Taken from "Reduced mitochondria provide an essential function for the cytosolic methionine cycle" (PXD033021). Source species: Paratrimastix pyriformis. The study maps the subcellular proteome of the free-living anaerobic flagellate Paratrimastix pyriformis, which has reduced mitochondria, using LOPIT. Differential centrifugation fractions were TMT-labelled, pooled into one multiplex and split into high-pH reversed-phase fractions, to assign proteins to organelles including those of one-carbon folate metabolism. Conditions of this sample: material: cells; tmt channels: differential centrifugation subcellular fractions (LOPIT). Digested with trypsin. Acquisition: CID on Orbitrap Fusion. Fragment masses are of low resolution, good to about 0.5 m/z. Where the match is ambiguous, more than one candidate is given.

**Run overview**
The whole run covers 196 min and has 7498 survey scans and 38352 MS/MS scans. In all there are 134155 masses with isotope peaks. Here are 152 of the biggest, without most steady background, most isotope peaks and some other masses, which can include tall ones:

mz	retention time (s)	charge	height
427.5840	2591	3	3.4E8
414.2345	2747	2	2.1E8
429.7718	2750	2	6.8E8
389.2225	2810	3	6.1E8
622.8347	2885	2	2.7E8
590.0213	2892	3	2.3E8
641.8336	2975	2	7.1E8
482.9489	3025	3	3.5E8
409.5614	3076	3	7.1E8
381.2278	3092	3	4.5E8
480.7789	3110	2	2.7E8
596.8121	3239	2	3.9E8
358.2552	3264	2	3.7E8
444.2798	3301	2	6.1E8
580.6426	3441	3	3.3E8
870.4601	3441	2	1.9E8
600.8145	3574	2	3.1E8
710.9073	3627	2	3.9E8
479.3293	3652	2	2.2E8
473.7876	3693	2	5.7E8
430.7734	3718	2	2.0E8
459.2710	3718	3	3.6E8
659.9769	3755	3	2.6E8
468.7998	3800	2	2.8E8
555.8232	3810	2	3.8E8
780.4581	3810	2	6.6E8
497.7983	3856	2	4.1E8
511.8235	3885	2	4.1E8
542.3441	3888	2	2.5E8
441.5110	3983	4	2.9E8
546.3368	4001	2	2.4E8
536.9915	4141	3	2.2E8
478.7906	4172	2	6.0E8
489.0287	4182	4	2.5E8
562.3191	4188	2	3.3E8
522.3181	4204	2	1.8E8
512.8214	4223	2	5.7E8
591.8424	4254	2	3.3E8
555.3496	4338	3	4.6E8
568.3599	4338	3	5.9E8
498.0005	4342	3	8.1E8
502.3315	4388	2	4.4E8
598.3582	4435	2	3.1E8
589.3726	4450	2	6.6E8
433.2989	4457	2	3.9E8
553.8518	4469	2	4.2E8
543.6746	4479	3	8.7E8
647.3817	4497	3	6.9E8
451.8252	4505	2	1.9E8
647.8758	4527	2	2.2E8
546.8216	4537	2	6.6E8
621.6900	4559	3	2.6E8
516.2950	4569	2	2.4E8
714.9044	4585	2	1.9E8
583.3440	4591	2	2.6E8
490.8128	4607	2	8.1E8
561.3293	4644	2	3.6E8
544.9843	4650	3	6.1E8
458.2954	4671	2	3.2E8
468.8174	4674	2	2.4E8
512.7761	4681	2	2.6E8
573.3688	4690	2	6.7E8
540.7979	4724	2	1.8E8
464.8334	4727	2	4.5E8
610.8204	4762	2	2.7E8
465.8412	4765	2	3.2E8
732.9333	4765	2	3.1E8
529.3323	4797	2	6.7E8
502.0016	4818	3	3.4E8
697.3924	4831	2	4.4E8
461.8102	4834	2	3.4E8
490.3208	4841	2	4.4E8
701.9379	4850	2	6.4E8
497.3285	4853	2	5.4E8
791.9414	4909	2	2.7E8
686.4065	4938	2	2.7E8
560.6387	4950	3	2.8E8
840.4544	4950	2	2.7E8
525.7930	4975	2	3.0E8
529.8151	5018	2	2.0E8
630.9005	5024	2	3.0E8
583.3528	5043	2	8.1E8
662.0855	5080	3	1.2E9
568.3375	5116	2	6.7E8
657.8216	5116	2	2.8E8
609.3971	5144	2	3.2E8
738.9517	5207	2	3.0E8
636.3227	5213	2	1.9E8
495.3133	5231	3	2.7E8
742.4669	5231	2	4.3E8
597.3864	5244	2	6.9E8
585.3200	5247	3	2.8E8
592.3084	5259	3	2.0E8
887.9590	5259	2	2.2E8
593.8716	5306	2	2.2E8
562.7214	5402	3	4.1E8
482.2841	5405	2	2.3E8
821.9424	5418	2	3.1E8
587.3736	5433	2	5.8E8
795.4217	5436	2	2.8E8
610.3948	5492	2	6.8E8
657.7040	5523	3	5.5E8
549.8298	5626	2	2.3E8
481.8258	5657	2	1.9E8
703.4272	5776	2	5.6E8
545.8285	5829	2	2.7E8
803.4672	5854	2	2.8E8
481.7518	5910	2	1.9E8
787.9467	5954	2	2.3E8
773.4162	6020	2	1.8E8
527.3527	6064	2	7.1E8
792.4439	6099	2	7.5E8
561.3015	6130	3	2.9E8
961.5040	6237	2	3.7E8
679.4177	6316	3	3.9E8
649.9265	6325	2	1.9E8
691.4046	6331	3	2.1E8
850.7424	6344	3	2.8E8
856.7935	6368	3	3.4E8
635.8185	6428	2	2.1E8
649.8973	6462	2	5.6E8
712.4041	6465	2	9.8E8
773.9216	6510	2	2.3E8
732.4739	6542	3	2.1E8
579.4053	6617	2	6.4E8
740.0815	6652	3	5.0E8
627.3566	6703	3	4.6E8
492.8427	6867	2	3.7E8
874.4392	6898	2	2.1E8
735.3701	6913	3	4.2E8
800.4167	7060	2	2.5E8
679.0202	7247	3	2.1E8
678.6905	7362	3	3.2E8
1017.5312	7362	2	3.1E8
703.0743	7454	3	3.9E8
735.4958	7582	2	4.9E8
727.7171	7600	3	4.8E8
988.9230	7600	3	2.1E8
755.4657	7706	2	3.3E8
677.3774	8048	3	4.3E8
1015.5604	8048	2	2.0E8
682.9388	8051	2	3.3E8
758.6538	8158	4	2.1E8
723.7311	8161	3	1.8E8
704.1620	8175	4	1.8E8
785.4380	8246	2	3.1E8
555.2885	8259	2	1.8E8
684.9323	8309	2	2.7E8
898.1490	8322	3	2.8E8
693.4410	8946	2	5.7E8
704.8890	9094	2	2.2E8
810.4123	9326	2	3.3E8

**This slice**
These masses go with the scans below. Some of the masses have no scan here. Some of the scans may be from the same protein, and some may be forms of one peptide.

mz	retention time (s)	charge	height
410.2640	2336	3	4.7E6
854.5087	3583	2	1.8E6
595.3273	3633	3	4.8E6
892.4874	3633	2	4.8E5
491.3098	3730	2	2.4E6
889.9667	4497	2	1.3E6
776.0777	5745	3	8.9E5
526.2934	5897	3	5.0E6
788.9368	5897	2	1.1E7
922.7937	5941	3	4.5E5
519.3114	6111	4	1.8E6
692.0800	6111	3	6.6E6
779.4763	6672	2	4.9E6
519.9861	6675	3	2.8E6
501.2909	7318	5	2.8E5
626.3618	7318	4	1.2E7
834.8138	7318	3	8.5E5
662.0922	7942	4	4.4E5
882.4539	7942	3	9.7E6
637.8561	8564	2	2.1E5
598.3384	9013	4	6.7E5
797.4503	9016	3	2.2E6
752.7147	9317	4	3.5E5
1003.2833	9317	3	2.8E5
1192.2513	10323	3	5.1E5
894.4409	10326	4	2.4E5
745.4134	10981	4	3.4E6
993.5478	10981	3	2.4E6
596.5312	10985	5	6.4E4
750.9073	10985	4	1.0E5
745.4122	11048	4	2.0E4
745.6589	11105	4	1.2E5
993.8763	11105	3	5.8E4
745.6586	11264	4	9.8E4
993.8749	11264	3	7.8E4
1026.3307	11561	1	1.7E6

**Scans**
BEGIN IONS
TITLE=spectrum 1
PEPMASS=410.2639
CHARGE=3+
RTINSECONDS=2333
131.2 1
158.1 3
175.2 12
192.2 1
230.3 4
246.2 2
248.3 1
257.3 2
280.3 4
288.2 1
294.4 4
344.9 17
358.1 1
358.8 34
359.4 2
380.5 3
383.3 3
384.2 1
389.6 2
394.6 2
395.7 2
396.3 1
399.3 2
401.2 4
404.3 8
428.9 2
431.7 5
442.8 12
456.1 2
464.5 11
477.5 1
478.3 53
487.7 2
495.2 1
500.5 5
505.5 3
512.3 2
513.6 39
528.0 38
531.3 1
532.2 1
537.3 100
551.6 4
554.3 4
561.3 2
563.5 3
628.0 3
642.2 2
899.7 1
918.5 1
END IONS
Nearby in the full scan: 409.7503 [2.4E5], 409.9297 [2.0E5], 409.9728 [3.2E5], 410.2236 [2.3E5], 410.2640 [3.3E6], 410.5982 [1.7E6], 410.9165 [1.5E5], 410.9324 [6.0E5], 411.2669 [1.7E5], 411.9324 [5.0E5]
Candidate sequences:
  [TMT6plex]-K[TMT6plex]EPAAVR (fair, 75%)
  something unlisted (speculative, 25%)
From: SHSP domain-containing protein (PAPYR_8866, A0ABQ8U9Q4), if the peptide is right
Peak annotations: 175.2 y1, 513.6 y5, 642.2 y6, 294.4 b1²⁺, 358.8 b2²⁺, 442.8 b4²⁺, 478.3 b5²⁺, 528.0 b6²⁺, 158.1 y1-NH3, 399.3 y4-NH3

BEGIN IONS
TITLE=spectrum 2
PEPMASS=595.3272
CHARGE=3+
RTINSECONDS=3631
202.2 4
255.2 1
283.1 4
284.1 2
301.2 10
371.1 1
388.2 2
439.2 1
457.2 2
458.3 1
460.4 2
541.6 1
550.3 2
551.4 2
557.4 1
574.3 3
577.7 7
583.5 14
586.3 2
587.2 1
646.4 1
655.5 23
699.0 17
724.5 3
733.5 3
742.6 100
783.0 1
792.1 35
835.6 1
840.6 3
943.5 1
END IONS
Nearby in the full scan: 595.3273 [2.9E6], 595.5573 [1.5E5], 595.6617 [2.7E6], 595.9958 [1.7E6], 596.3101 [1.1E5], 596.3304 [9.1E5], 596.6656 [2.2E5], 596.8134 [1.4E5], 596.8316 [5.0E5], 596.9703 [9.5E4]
Candidate sequences:
  NSVSSPIRPTEGTIVAR (firm, 99%)
From: Bifunctional protein FolD (PAPYR_7243, A0ABQ8UHG2)
Peak annotations: 943.5 y9, 699.0 y13²⁺, 742.6 y14²⁺, 792.1 y15²⁺, 202.2 b2, 301.2 b3, 733.5 y14-H2O²⁺, 283.1 b3-H2O, 457.2 b5-H2O

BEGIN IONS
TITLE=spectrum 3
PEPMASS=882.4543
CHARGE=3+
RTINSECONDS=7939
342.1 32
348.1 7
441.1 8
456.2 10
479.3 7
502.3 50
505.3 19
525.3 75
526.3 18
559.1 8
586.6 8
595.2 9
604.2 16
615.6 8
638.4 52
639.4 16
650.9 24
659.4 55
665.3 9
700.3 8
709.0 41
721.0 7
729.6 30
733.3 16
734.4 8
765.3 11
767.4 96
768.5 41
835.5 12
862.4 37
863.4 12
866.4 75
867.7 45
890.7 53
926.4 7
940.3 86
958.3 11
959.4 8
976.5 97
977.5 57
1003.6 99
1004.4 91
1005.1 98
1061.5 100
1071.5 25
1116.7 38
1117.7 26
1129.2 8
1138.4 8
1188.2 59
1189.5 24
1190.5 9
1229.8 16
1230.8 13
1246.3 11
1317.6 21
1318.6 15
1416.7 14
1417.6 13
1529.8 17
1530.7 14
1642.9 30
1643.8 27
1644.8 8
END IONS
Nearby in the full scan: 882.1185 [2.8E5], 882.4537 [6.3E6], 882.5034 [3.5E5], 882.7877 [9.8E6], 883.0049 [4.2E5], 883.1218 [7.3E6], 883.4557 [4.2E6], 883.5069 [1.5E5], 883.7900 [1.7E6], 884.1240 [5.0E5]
Candidate sequences:
  [TMT6plex]-C[Carbamidomethyl]DVEENPDEVLLHVELPGVPR (firm, 99%)
From: SHSP domain-containing protein (PAPYR_8866, A0ABQ8U9Q4)
Peak annotations: 525.3 y5, 638.4 y6, 767.4 y7, 866.4 y8, 1003.6 y9, 502.3 y9²⁺, 1116.7 y10, 559.1 y10²⁺, 1229.8 y11, 615.6 y11²⁺, 665.3 y12²⁺, 729.6 y13²⁺, 835.5 y15²⁺, 1071.5 y19²⁺, 505.3 b2, 604.2 b3, 733.3 b4, 862.4 b5, 976.5 b6, 1317.6 b9, 659.4 b9²⁺, 1416.7 b10, 709.0 b10²⁺, 1529.8 b11, 765.3 b11²⁺, 1642.9 b12, 890.7 b13²⁺, 940.3 b14²⁺, 1061.5 b16²⁺, 1138.4 b18²⁺, 958.3 b6-H2O, 700.3 b10-H2O²⁺ or b10-NH3²⁺, 526.3 y5+i, 639.4 y6+i, 734.4 b4+i, 768.5 y7+i, 863.4 b5+i, 977.5 b6+i, 1117.7 y10+i, 1230.8 y11+i, 1318.6 b9+i, 1417.6 b10+i, 1530.7 b11+i, 1643.8 b12+i

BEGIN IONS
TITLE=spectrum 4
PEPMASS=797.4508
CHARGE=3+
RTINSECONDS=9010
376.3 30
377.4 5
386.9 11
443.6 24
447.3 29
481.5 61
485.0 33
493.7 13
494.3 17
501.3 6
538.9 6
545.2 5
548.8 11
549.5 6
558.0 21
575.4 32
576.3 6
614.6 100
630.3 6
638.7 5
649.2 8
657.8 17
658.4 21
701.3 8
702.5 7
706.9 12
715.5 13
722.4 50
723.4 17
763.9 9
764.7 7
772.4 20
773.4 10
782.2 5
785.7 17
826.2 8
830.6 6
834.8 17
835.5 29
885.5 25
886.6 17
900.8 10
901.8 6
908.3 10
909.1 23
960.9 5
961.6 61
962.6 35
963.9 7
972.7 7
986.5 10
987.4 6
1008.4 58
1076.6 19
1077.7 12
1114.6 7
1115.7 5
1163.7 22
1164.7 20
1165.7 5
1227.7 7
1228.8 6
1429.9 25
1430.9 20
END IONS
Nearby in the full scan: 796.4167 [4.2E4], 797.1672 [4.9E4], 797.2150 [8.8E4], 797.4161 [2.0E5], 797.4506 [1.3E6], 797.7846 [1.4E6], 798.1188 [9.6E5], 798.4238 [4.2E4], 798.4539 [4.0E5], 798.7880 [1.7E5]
Candidate sequences:
  [TMT6plex]-SAIEAALTQLSDPAAFQAK[TMT6plex] (firm, 99%)
From: Bifunctional protein FolD (PAPYR_7243, A0ABQ8UHG2)
Peak annotations: 376.3 y1, 447.3 y2, 575.4 y3, 722.4 y4, 961.6 y7, 481.5 y7²⁺, 1076.6 y8, 538.9 y8²⁺, 1163.7 y9, 501.3 b3, 630.3 b4, 772.4 b6, 386.9 b6²⁺, 885.5 b7, 986.5 b8, 1114.6 b9, 558.0 b9²⁺, 1227.7 b10, 614.6 b10²⁺, 657.8 b11²⁺, 1429.9 b12, 715.5 b12²⁺, 763.9 b13²⁺, 972.7 b17²⁺, 1008.4 b18²⁺, 548.8 b9-H2O²⁺, 377.4 y1+i, 576.3 y3+i, 723.4 y4+i, 773.4 b6+i, 886.6 b7+i, 962.6 y7+i, 987.4 b8+i, 1077.7 y8+i, 1115.7 b9+i, 1164.7 y9+i, 1228.8 b10+i, 1430.9 b12+i

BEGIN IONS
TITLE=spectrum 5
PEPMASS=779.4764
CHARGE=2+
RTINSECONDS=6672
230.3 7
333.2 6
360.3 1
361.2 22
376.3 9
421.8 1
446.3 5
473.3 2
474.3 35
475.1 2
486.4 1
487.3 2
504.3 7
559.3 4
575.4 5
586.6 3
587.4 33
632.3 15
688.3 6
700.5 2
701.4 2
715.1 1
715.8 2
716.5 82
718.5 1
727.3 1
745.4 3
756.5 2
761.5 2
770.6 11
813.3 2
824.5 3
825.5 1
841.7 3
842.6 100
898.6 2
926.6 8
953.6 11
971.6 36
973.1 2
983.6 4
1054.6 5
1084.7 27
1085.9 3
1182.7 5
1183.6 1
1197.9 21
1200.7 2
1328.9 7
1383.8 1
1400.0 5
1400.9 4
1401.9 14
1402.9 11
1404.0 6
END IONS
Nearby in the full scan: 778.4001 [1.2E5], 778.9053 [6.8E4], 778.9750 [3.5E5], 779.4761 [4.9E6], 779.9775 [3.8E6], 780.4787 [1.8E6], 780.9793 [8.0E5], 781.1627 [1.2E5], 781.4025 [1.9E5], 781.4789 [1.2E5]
Candidate sequences:
  [TMT6plex]-MLIEPLGAQK[TMT6plex] (firm, 99%)
From: Bifunctional protein FolD (PAPYR_7243, A0ABQ8UHG2)
Peak annotations: 376.3 y1, 504.3 y2, 575.4 y3, 632.3 y4, 745.4 y5, 842.6 y6, 971.6 y7, 1084.7 y8, 1197.9 y9, 361.2 b1, 474.3 b2, 587.4 b3, 716.5 b4, 926.6 b6, 983.6 b7, 1054.6 b8, 1182.7 b9, 486.4 y2-H2O, 824.5 y6-H2O, 953.6 y7-H2O, 333.2 a1, 446.3 a2, 688.3 a4, 770.6 p-H2O²⁺, 475.1 b2+i, 1183.6 b9+i

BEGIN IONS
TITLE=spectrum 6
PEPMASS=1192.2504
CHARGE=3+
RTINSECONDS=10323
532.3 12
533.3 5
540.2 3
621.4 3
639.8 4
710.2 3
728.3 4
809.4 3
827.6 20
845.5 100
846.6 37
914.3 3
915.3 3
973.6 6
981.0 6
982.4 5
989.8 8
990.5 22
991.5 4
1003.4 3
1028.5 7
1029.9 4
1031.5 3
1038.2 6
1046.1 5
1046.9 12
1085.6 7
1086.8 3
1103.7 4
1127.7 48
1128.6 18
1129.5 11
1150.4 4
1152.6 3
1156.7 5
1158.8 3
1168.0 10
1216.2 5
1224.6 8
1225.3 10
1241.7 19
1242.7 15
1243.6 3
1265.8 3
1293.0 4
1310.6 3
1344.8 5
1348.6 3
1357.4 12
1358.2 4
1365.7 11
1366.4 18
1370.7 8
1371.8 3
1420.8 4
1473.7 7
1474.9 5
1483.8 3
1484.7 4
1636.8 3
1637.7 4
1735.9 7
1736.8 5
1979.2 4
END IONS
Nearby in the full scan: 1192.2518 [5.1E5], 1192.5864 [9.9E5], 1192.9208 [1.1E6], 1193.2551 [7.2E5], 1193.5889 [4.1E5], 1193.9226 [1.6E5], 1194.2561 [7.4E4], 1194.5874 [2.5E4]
Candidate sequences:
  [TMT6plex]-FYSTVSNGVC[Carbamidomethyl]EYVNEILENPGQPSEPLFR (firm, 99%)
From: F/Y-rich N-terminus family protein (PAPYR_6236, A0ABQ8UIT3)
Peak annotations: 532.3 y4, 845.5 y7, 973.6 y8, 1127.7 y10, 1241.7 y11, 621.4 y11²⁺, 1370.7 y12, 1483.8 y13, 540.2 b2, 728.3 b4, 827.6 b5, 1028.5 b7, 1085.6 b8, 1344.8 b10, 1473.7 b11, 1636.8 b12, 1735.9 b13, 989.8 b15²⁺, 1046.9 b16²⁺, 1168.0 b18²⁺, 981.0 b15-H2O²⁺, 1156.7 a9, 1224.6 b19²⁺ or y11-NH3, 1365.7 b22²⁺ or y24-H2O²⁺, 533.3 y4+i, 846.6 y7+i, 1086.8 b8+i, 1128.6 y10+i, 1242.7 y11+i, 1371.8 y12+i, 1736.8 b13+i

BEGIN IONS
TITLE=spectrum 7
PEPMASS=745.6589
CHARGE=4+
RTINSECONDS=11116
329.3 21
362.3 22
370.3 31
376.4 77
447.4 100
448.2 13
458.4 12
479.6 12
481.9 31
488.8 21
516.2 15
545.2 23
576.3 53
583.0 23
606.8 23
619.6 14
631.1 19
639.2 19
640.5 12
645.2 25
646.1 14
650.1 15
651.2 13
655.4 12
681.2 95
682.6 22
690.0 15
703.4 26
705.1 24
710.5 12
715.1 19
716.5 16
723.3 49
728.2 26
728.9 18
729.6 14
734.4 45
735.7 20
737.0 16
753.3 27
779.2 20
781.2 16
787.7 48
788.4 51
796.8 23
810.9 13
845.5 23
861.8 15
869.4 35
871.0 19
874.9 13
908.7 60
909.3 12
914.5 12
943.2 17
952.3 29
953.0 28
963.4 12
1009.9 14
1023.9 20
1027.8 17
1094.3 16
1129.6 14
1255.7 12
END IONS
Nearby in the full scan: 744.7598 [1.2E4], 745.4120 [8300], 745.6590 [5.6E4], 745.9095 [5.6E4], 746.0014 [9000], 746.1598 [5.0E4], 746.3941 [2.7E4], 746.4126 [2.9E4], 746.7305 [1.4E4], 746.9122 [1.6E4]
Against scan 4, the neutral mass is about 589.28 Da heavier. Recurring here: that scan's y1, y2 and y7²⁺. Moved by the same mass, divided by the ion's charge: that scan's b6²⁺ to 681.2 (b12²⁺ here), b11²⁺ to 952.3 (b17²⁺ here), b12²⁺ to 1009.9 (b18²⁺ here).
Candidate sequences:
  [TMT6plex]-VPASAYSAIEAALTQLSDPAAFQ[Deamidated]AK[TMT6plex] (firm, 98%)
From: Bifunctional protein FolD (PAPYR_7243, A0ABQ8UHG2)
Peak annotations: 376.4 y1, 447.4 y2, 576.3 y3, 723.3 y4, 362.3 y4²⁺, 481.9 y7²⁺, 583.0 y9²⁺, 703.4 y11²⁺, 810.9 y13²⁺, 329.3 b1, 655.4 b5, 681.2 b12²⁺, 788.4 b14²⁺, 908.7 b16²⁺, 952.3 b17²⁺, 1009.9 b18²⁺, 943.2 b17-H2O²⁺, 448.2 y2+i

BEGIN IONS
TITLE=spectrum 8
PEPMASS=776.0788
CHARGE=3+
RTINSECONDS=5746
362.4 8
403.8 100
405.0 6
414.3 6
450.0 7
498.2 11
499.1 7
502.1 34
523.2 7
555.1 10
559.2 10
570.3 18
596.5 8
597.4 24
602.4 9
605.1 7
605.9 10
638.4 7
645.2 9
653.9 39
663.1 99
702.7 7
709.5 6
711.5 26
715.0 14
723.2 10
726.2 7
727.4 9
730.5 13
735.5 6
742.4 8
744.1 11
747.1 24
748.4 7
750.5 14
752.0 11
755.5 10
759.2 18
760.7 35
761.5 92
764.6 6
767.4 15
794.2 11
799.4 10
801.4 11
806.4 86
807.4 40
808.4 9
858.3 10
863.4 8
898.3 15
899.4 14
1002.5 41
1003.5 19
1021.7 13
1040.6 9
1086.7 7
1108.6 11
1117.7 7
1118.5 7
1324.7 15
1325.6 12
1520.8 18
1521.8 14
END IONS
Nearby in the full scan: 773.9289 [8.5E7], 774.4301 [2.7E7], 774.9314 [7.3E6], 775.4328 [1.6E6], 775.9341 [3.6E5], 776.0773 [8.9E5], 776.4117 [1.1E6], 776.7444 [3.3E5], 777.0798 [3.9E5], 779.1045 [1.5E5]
Candidate sequences:
  [TMT6plex]-HMLTDAPLTDPVPADM[Oxidation]K[TMT6plex] (firm, 99%)
From: F/Y-rich N-terminus family protein (PAPYR_6236, A0ABQ8UIT3)
Peak annotations: 523.2 y2, 638.4 y3, 709.5 y4, 806.4 y5, 403.8 y5²⁺, 1002.5 y7, 502.1 y7²⁺, 1117.7 y8, 559.2 y8²⁺, 715.0 y11²⁺, 750.5 y12²⁺, 858.3 y14²⁺, 414.3 b5²⁺, 898.3 b6, 450.0 b6²⁺, 1108.6 b8, 555.1 b8²⁺, 1324.7 b10, 663.1 b10²⁺, 711.5 b11²⁺, 1520.8 b12, 760.7 b12²⁺, 596.5 b9-H2O²⁺, 653.9 b10-H2O²⁺, 752.0 b12-H2O²⁺, 498.2 b2 or b7²⁺, 807.4 y5+i, 1003.5 y7+i, 1325.6 b10+i, 1521.8 b12+i

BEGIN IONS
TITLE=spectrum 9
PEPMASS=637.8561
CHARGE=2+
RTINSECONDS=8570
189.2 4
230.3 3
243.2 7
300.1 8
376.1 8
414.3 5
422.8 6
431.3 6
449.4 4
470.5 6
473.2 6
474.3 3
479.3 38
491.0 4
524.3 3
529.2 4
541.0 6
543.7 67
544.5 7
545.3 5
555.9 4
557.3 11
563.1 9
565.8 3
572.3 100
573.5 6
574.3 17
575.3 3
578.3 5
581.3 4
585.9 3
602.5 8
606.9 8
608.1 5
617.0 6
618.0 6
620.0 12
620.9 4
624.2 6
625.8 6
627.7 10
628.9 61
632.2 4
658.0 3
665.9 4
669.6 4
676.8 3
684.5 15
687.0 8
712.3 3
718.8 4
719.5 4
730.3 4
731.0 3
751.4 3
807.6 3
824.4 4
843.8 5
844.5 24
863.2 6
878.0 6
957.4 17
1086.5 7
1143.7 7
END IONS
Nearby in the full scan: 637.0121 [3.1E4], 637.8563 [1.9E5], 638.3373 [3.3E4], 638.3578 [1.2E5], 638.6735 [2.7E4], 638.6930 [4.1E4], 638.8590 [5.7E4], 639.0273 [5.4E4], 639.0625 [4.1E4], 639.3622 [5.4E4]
Candidate sequences:
  [TMT6plex]-AISEDVLEGL (fair, 75%)
  something unlisted (speculative, 25%)
From: Carbohydrate kinase (PAPYR_8471, A0ABQ8UG24), if the peptide is right
Peak annotations: 189.2 y2, 431.3 y4, 414.3 b2, 844.5 b6, 957.4 b7, 1086.5 b8, 1143.7 b9, 300.1 y3-H2O, 473.2 a3, 602.5 a4, 628.9 p-H2O²⁺

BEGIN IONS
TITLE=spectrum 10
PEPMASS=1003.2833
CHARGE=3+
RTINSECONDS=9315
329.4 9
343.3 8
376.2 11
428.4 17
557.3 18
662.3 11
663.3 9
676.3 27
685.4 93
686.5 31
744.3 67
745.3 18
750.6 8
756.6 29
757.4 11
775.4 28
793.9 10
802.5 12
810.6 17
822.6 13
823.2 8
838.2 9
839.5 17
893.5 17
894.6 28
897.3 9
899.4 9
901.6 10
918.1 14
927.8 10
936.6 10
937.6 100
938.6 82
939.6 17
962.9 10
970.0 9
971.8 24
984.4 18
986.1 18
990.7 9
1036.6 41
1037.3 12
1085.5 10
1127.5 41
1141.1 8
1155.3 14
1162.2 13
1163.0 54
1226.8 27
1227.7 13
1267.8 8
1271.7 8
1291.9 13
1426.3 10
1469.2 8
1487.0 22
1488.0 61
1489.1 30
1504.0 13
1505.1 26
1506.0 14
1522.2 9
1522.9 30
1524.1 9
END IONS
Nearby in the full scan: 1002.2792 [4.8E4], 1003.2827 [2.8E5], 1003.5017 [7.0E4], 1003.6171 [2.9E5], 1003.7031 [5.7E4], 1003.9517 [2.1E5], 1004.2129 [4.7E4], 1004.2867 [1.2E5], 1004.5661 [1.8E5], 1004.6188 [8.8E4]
Candidate sequences:
  [TMT6plex]-VVEPALVPSTLSVPVGNLLHAPLVK[TMT6plex] (good, 90%)
From: Phosphatidylinositol-glycan biosynthesis class X protein (PAPYR_8301, A0ABQ8UB01)
Peak annotations: 376.2 y1, 685.4 y4, 343.3 y4²⁺, 756.6 y5, 1487.0 y12, 744.3 y12²⁺, 793.9 y13²⁺, 1036.6 y18²⁺, 557.3 b3, 937.6 b7, 1162.2 b21²⁺, 893.5 y6 or y15²⁺, 686.5 y4+i

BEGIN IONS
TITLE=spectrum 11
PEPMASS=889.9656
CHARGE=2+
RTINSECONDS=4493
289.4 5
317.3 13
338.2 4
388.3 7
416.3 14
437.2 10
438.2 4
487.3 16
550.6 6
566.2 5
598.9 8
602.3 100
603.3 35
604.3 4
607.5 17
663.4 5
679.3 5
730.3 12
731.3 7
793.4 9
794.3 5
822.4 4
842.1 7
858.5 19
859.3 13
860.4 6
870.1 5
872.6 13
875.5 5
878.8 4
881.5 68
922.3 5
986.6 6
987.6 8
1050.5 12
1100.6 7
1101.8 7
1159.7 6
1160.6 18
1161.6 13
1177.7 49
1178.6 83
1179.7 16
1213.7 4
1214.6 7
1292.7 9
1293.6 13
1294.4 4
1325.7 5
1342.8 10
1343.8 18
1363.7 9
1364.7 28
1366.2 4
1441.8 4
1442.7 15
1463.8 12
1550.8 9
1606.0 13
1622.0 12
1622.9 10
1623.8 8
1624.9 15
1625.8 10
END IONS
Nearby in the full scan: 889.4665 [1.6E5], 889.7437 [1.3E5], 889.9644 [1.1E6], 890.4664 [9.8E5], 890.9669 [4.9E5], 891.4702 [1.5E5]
Candidate sequences:
  [TMT6plex]-SVADQQQNLEVYR (firm, 99%)
From: F/Y-rich N-terminus family protein (PAPYR_6236, A0ABQ8UIT3)
Peak annotations: 338.2 y2, 437.2 y3, 566.2 y4, 679.3 y5, 793.4 y6, 1177.7 y9, 1292.7 y10, 1363.7 y11, 317.3 b1, 416.3 b2, 487.3 b3, 602.3 b4, 858.5 b6, 986.6 b7, 1100.6 b8, 1213.7 b9, 1342.8 b10, 1441.8 b11, 1159.7 y9-H2O, 1160.6 y9-NH3, 1325.7 b10-NH3, 289.4 a1, 388.3 a2, 603.3 b4+i, 794.3 y6+i, 859.3 b6+i, 1161.6 y9-NH3+i

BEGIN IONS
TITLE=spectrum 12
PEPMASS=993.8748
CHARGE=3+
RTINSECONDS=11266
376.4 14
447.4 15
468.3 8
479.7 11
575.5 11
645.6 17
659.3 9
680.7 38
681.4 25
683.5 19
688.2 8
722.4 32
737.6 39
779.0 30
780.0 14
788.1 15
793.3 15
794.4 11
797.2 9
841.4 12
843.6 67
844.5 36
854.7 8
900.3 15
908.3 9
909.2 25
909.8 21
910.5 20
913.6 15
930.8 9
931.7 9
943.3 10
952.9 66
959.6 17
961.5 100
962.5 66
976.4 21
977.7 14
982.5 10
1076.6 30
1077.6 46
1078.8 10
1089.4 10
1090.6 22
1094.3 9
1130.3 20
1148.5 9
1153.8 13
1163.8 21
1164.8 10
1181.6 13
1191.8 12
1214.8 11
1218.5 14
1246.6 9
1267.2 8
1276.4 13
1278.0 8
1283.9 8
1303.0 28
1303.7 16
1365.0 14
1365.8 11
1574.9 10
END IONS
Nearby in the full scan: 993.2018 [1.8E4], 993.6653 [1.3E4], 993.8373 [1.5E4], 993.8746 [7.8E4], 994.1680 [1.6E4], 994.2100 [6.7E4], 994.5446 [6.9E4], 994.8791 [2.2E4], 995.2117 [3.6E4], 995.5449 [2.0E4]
Against scan 4, this peptide measures about 589.27 Da heavier. The peaks in common include scan 4's y4, y7 and y8. Shifted by that mass, divided by the ion's charge: scan 4's b10²⁺ to 909.2 (b16²⁺ here), b11²⁺ to 952.9 (b17²⁺ here), b17²⁺ to 1267.2 (b23²⁺ here).
Candidate sequences:
  [TMT6plex]-VPASAYSAIEAALTQ[Deamidated]LSDPAAFQAK[TMT6plex] (good, 90%)
From: Bifunctional protein FolD (PAPYR_7243, A0ABQ8UHG2)
Peak annotations: 722.4 y4, 793.3 y5, 961.5 y7, 1076.6 y8, 976.4 b8, 1218.5 b10, 680.7 b12²⁺, 737.6 b13²⁺, 1574.9 b14, 788.1 b14²⁺, 909.2 b16²⁺, 952.9 b17²⁺, 1094.3 b20²⁺, 1267.2 b23²⁺, 779.0 b14-H2O²⁺, 843.6 b15-H2O²⁺, 962.5 y7+i

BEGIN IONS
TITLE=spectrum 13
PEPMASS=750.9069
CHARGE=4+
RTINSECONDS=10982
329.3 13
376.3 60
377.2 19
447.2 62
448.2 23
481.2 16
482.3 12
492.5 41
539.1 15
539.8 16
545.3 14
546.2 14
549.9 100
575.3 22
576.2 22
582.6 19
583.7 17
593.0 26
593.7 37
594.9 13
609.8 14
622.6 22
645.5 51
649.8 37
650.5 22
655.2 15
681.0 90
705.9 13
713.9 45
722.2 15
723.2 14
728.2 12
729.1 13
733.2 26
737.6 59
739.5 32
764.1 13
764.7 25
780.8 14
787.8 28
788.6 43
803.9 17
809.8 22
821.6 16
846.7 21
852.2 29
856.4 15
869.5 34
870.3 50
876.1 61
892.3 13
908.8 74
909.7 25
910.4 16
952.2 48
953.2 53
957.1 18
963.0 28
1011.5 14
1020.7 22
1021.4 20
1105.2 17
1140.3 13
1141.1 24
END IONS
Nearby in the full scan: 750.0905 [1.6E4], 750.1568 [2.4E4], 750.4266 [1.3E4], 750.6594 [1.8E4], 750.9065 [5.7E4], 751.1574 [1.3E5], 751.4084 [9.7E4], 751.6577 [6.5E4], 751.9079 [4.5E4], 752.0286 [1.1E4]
Against scan 7, the neutral mass is about 20.99 Da heavier. The peaks in common include scan 7's b1, b5, b12²⁺, b16²⁺, b17²⁺, y1 and y2. Moved by the same mass, divided by the ion's charge: scan 7's b18²⁺ to 1020.7, y11²⁺ to 713.9.
Candidate sequences:
  [TMT6plex]-VPASAYSAIEAALTQLSDPAAFQAK[TMT6plex] and a sodium ion in place of a proton (+21.982 Da), position not fixed by the fragments (good, 90%)
From: Bifunctional protein FolD (PAPYR_7243, A0ABQ8UHG2)
Peak annotations: 376.3 y1, 447.2 y2, 575.3 y3, 549.9 y8²⁺, 713.9 y11²⁺, 764.7 y12²⁺, 856.4 y14²⁺, 892.3 y15²⁺, 329.3 b1, 655.2 b5, 681.0 b12²⁺, 737.6 b13²⁺, 852.2 b15²⁺, 908.8 b16²⁺, 952.2 b17²⁺, 1020.7 b18²⁺, 1140.3 b21²⁺, 377.2 y1+i, 448.2 y2+i

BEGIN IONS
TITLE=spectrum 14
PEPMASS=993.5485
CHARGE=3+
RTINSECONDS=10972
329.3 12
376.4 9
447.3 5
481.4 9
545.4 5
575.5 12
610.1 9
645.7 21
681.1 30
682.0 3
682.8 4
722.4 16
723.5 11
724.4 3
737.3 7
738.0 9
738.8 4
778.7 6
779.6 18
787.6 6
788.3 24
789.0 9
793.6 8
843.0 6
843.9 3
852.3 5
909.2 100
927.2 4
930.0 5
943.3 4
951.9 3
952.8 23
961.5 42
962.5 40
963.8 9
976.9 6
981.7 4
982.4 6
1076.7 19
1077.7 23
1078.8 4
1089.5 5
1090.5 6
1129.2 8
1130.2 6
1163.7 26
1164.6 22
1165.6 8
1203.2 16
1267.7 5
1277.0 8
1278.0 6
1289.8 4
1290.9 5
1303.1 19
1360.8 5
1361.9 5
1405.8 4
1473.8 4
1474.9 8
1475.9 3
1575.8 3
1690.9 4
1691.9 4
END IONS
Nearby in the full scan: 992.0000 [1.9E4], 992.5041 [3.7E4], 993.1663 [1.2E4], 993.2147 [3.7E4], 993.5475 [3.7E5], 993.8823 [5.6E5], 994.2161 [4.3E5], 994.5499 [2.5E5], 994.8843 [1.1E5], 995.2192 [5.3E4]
Against scan 12, this peptide measures about 0.98 Da lighter. The peaks in common include scan 12's b12²⁺, b14²⁺, y4, y5, y7 and y8.
Candidate sequences:
  [TMT6plex]-VPASAYSAIEAALTQLSDPAAFQAK[TMT6plex] (firm, 99%)
From: Bifunctional protein FolD (PAPYR_7243, A0ABQ8UHG2)
Peak annotations: 376.4 y1, 447.3 y2, 575.5 y3, 722.4 y4, 793.6 y5, 961.5 y7, 481.4 y7²⁺, 1076.7 y8, 1163.7 y9, 329.3 b1, 610.1 b10²⁺, 1289.8 b11, 645.7 b11²⁺, 1360.8 b12, 681.1 b12²⁺, 1473.8 b13, 788.3 b14²⁺, 1129.2 b21²⁺, 843.0 b15-H2O²⁺, 1164.6 y9+i, 1361.9 b12+i

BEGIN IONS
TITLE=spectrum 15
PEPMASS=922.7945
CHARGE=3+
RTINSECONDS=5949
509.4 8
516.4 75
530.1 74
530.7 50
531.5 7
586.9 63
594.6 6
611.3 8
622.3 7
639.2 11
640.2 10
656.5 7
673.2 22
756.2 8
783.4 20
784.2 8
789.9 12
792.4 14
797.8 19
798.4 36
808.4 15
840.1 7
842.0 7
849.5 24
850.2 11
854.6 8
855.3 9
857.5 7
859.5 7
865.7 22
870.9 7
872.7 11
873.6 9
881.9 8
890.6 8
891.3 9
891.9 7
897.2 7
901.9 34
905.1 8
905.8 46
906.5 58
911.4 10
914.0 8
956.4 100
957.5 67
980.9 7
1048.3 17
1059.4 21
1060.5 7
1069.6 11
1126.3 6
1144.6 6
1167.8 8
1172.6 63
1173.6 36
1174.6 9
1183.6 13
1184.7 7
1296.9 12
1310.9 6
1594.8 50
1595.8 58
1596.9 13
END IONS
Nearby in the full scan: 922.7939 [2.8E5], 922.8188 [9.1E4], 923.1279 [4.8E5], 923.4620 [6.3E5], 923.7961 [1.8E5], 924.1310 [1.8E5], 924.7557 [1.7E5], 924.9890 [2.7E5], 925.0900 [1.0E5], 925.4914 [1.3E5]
Candidate sequences:
  [TMT6plex]-GNDYEGGHIPNSLNIPADQLAGER (firm, 99%)
From: Dual specificity phosphatase ibp1 (PAPYR_7478, A0ABQ8UFI3)
Peak annotations: 673.2 y6, 859.5 y8, 956.4 y9, 1069.6 y10, 1183.6 y11, 1594.8 y15, 797.8 y15²⁺, 854.6 y16²⁺, 1126.3 y21²⁺, 516.4 b3, 808.4 b5, 1059.4 b8, 530.1 b8²⁺, 1172.6 b9, 586.9 b9²⁺, 792.4 b13²⁺, 849.5 b14²⁺, 905.8 b15²⁺, 656.5 y6-NH3, 914.0 y17-H2O²⁺, 897.2 b15-H2O²⁺, 980.9 b17-H2O²⁺, 1144.6 a9, 783.4 b13-H2O²⁺ or y22-H2O³⁺, 1296.9 b23²⁺ or y12, 957.5 y9+i, 1060.5 b8+i, 1173.6 b9+i, 1184.7 y11+i, 1595.8 y15+i

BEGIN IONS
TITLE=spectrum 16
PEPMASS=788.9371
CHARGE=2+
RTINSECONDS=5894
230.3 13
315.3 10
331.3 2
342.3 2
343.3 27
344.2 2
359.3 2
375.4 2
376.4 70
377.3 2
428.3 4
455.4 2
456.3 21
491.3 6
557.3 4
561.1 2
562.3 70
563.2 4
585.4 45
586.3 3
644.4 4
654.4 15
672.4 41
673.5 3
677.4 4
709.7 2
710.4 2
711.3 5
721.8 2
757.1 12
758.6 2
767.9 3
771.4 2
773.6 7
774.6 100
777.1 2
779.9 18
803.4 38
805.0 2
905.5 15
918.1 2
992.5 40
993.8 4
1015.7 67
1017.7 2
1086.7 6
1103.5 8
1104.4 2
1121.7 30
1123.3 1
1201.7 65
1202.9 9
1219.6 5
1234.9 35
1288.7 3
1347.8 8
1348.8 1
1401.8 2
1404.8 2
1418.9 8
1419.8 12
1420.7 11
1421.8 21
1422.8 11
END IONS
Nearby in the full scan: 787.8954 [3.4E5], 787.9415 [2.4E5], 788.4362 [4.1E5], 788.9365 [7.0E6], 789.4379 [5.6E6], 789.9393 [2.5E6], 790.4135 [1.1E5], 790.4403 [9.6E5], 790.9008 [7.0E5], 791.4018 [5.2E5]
Candidate sequences:
  [TMT6plex]-LIESMPDADK[TMT6plex] (firm, 99%)
From: F/Y-rich N-terminus family protein (PAPYR_6236, A0ABQ8UIT3)
Peak annotations: 376.4 y1, 491.3 y2, 562.3 y3, 677.4 y4, 774.6 y5, 905.5 y6, 992.5 y7, 1121.7 y8, 1234.9 y9, 343.3 b1, 456.3 b2, 585.4 b3, 672.4 b4, 803.4 b5, 1015.7 b7, 1086.7 b8, 1201.7 b9, 1103.5 y8-H2O, 654.4 b4-H2O, 315.3 a1, 428.3 a2, 557.3 a3, 644.4 a4, 779.9 p-H2O²⁺, 377.3 y1+i, 563.2 y3+i, 586.3 b3+i, 673.5 b4+i, 1104.4 y8-H2O+i

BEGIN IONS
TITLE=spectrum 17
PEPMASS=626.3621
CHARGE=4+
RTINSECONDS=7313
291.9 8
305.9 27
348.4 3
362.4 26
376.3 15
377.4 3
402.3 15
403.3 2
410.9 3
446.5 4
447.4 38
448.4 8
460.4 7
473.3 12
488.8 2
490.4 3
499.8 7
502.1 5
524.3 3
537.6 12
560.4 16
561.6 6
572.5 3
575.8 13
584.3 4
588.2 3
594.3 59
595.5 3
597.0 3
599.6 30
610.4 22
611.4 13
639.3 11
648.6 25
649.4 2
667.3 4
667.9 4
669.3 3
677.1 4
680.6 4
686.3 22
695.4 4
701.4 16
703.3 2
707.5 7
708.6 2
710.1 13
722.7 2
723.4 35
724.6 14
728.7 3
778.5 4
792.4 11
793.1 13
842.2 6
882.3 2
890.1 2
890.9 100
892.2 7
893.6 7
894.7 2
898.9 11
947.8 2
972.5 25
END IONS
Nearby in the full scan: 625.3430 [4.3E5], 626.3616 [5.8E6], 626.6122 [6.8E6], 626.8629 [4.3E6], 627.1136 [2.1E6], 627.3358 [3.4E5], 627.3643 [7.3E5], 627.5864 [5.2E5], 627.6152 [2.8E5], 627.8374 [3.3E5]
Candidate sequences:
  [TMT6plex]-GDAHLPVGALQAHLDAFIAK[TMT6plex] (firm, 99%)
From: Bifunctional protein FolD (PAPYR_7243, A0ABQ8UHG2)
Peak annotations: 376.3 y1, 447.4 y2, 560.4 y3, 707.5 y4, 778.5 y5, 893.6 y6, 890.9 y15²⁺, 594.3 y15³⁺, 701.4 y18³⁺, 402.3 b2, 473.3 b3, 610.4 b4, 305.9 b4²⁺, 723.4 b5, 362.4 b5²⁺, 488.8 b8²⁺, 524.3 b9²⁺, 537.6 b14³⁺, 575.8 b15³⁺, 898.9 b16²⁺, 599.6 b16³⁺, 648.6 b17³⁺, 686.3 b18³⁺, 377.4 y1+i, 403.3 b2+i, 448.4 y2+i, 561.6 y3+i, 708.6 y4+i, 724.6 b5+i, 894.7 y6+i

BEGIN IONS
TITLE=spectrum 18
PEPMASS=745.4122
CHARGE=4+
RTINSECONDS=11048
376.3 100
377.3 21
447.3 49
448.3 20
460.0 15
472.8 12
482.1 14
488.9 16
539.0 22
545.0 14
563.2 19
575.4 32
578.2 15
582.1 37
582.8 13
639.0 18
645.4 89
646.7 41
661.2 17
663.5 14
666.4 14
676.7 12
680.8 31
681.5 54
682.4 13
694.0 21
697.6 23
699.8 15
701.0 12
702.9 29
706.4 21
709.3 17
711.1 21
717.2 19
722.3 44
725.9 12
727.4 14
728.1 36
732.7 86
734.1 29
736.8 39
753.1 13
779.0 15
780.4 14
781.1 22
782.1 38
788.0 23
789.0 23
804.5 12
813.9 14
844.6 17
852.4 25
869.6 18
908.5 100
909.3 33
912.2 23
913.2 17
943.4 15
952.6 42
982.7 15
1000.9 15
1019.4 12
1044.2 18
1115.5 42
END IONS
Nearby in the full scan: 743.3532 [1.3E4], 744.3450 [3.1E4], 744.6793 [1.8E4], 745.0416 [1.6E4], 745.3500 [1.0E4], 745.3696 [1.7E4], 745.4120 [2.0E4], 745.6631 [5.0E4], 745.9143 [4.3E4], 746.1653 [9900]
The same neutral mass as scan 14, at another charge. The peaks in common include scan 14's b12²⁺, b14²⁺, y1, y2, y3 and y4.
Candidate sequences:
  [TMT6plex]-VPASAYSAIEAALTQLSDPAAFQAK[TMT6plex] (good, 90%)
From: Bifunctional protein FolD (PAPYR_7243, A0ABQ8UHG2)
Peak annotations: 376.3 y1, 447.3 y2, 575.4 y3, 722.3 y4, 539.0 y8²⁺, 639.0 y10²⁺, 680.8 b12²⁺, 788.0 b14²⁺, 908.5 b16²⁺, 377.3 y1+i, 448.3 y2+i

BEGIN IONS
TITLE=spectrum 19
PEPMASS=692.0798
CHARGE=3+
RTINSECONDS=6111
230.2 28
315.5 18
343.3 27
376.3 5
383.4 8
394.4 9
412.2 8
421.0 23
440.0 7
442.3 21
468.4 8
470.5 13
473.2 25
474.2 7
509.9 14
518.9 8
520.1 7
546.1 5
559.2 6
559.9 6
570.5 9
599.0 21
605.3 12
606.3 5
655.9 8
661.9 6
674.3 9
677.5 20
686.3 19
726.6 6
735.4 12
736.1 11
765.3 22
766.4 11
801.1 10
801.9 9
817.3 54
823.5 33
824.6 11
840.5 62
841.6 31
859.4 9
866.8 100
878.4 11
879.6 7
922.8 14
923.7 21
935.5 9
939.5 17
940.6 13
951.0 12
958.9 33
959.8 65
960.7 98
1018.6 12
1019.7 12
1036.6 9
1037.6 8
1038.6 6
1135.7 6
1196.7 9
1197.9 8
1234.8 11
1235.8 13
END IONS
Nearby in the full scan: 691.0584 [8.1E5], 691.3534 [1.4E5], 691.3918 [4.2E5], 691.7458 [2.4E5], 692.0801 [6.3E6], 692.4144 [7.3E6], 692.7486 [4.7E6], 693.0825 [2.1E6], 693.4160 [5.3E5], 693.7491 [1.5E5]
Candidate sequences:
  [TMT6plex]-IVYC[Carbamidomethyl]LGTVVPNRPK[TMT6plex] (firm, 99%)
From: F/Y-rich N-terminus family protein (PAPYR_6236, A0ABQ8UIT3)
Peak annotations: 376.3 y1, 473.2 y2, 840.5 y5, 421.0 y5²⁺, 939.5 y6, 470.5 y6²⁺, 570.5 y8²⁺, 1196.7 y9, 599.0 y9²⁺, 655.9 y10²⁺, 735.4 y11²⁺, 817.3 y12²⁺, 866.8 y13²⁺, 343.3 b1, 442.3 b2, 605.3 b3, 765.3 b4, 878.4 b5, 935.5 b6, 468.4 b6²⁺, 1036.6 b7, 518.9 b7²⁺, 1135.7 b8, 1234.8 b9, 823.5 y5-NH3, 1018.6 b7-H2O, 509.9 b7-H2O²⁺, 559.2 b8-H2O²⁺, 686.3 p-H2O³⁺, 474.2 y2+i, 606.3 b3+i, 766.4 b4+i, 824.6 y5-NH3+i, 841.6 y5+i, 879.6 b5+i, 940.6 y6+i

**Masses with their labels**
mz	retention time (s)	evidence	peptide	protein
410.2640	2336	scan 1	[TMT6plex]-K[TMT6plex]EPAAVR (uncertain)	SHSP domain-containing protein (A0ABQ8U9Q4), if the peptide is right
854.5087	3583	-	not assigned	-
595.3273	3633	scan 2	NSVSSPIRPTEGTIVAR	Bifunctional protein FolD (A0ABQ8UHG2)
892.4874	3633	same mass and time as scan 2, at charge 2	NSVSSPIRPTEGTIVAR	Bifunctional protein FolD (A0ABQ8UHG2)
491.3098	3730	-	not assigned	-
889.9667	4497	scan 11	[TMT6plex]-SVADQQQNLEVYR	F/Y-rich N-terminus family protein (A0ABQ8UIT3)
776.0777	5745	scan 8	[TMT6plex]-HMLTDAPLTDPVPADM[Oxidation]K[TMT6plex]	F/Y-rich N-terminus family protein (A0ABQ8UIT3)
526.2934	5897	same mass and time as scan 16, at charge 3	[TMT6plex]-LIESMPDADK[TMT6plex]	F/Y-rich N-terminus family protein (A0ABQ8UIT3)
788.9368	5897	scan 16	[TMT6plex]-LIESMPDADK[TMT6plex]	F/Y-rich N-terminus family protein (A0ABQ8UIT3)
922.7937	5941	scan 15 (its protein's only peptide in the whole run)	[TMT6plex]-GNDYEGGHIPNSLNIPADQLAGER	Dual specificity phosphatase ibp1 (A0ABQ8UFI3) (rests on one peptide)
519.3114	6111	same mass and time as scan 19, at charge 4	[TMT6plex]-IVYC[Carbamidomethyl]LGTVVPNRPK[TMT6plex]	F/Y-rich N-terminus family protein (A0ABQ8UIT3)
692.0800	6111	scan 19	[TMT6plex]-IVYC[Carbamidomethyl]LGTVVPNRPK[TMT6plex]	F/Y-rich N-terminus family protein (A0ABQ8UIT3)
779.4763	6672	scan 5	[TMT6plex]-MLIEPLGAQK[TMT6plex]	Bifunctional protein FolD (A0ABQ8UHG2)
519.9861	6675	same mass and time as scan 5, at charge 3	[TMT6plex]-MLIEPLGAQK[TMT6plex]	Bifunctional protein FolD (A0ABQ8UHG2)
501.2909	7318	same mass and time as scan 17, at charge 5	[TMT6plex]-GDAHLPVGALQAHLDAFIAK[TMT6plex]	Bifunctional protein FolD (A0ABQ8UHG2)
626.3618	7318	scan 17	[TMT6plex]-GDAHLPVGALQAHLDAFIAK[TMT6plex]	Bifunctional protein FolD (A0ABQ8UHG2)
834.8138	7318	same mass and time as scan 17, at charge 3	[TMT6plex]-GDAHLPVGALQAHLDAFIAK[TMT6plex]	Bifunctional protein FolD (A0ABQ8UHG2)
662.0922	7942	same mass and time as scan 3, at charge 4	[TMT6plex]-C[Carbamidomethyl]DVEENPDEVLLHVELPGVPR	SHSP domain-containing protein (A0ABQ8U9Q4)
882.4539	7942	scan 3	[TMT6plex]-C[Carbamidomethyl]DVEENPDEVLLHVELPGVPR	SHSP domain-containing protein (A0ABQ8U9Q4)
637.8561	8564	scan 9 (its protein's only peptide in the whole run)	[TMT6plex]-AISEDVLEGL (uncertain)	Carbohydrate kinase (A0ABQ8UG24), if the peptide is right (rests on one peptide)
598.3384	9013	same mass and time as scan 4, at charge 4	[TMT6plex]-SAIEAALTQLSDPAAFQAK[TMT6plex]	Bifunctional protein FolD (A0ABQ8UHG2)
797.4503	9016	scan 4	[TMT6plex]-SAIEAALTQLSDPAAFQAK[TMT6plex]	Bifunctional protein FolD (A0ABQ8UHG2)
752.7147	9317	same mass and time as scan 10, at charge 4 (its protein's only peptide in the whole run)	[TMT6plex]-VVEPALVPSTLSVPVGNLLHAPLVK[TMT6plex]	Phosphatidylinositol-glycan biosynthesis class X protein (A0ABQ8UB01) (rests on one peptide)
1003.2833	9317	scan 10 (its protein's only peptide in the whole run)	[TMT6plex]-VVEPALVPSTLSVPVGNLLHAPLVK[TMT6plex]	Phosphatidylinositol-glycan biosynthesis class X protein (A0ABQ8UB01) (rests on one peptide)
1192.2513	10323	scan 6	[TMT6plex]-FYSTVSNGVC[Carbamidomethyl]EYVNEILENPGQPSEPLFR	F/Y-rich N-terminus family protein (A0ABQ8UIT3)
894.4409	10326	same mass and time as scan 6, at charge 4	[TMT6plex]-FYSTVSNGVC[Carbamidomethyl]EYVNEILENPGQPSEPLFR	F/Y-rich N-terminus family protein (A0ABQ8UIT3)
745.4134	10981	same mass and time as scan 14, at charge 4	[TMT6plex]-VPASAYSAIEAALTQLSDPAAFQAK[TMT6plex]	Bifunctional protein FolD (A0ABQ8UHG2)
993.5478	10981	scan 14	[TMT6plex]-VPASAYSAIEAALTQLSDPAAFQAK[TMT6plex]	Bifunctional protein FolD (A0ABQ8UHG2)
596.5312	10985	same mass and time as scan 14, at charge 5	[TMT6plex]-VPASAYSAIEAALTQLSDPAAFQAK[TMT6plex]	Bifunctional protein FolD (A0ABQ8UHG2)
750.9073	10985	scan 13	[TMT6plex]-VPASAYSAIEAALTQLSDPAAFQAK[TMT6plex] and a sodium ion in place of a proton (+21.982 Da), position not fixed by the fragments	Bifunctional protein FolD (A0ABQ8UHG2)
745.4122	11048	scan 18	[TMT6plex]-VPASAYSAIEAALTQLSDPAAFQAK[TMT6plex]	Bifunctional protein FolD (A0ABQ8UHG2)
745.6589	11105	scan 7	[TMT6plex]-VPASAYSAIEAALTQLSDPAAFQ[Deamidated]AK[TMT6plex]	Bifunctional protein FolD (A0ABQ8UHG2)
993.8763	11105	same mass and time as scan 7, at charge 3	[TMT6plex]-VPASAYSAIEAALTQLSDPAAFQ[Deamidated]AK[TMT6plex]	Bifunctional protein FolD (A0ABQ8UHG2)
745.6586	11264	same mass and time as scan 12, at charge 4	[TMT6plex]-VPASAYSAIEAALTQ[Deamidated]LSDPAAFQAK[TMT6plex]	Bifunctional protein FolD (A0ABQ8UHG2)
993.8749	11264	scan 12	[TMT6plex]-VPASAYSAIEAALTQ[Deamidated]LSDPAAFQAK[TMT6plex]	Bifunctional protein FolD (A0ABQ8UHG2)
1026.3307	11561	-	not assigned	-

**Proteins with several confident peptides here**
- Scans 2, 4, 5, 7, 12, 13, 14, 17 and 18: 5 peptides of Bifunctional protein FolD (PAPYR_7243, A0ABQ8UHG2). These scans cover residues 129-145, 173-182, 205-229 and 366-385 of its 457 residues.
- Scans 6, 8, 11, 16 and 19: 5 peptides of F/Y-rich N-terminus family protein (PAPYR_6236, A0ABQ8UIT3). These scans cover residues 14-27, 167-183, 274-302, 360-369 and 464-476 of its 757 residues.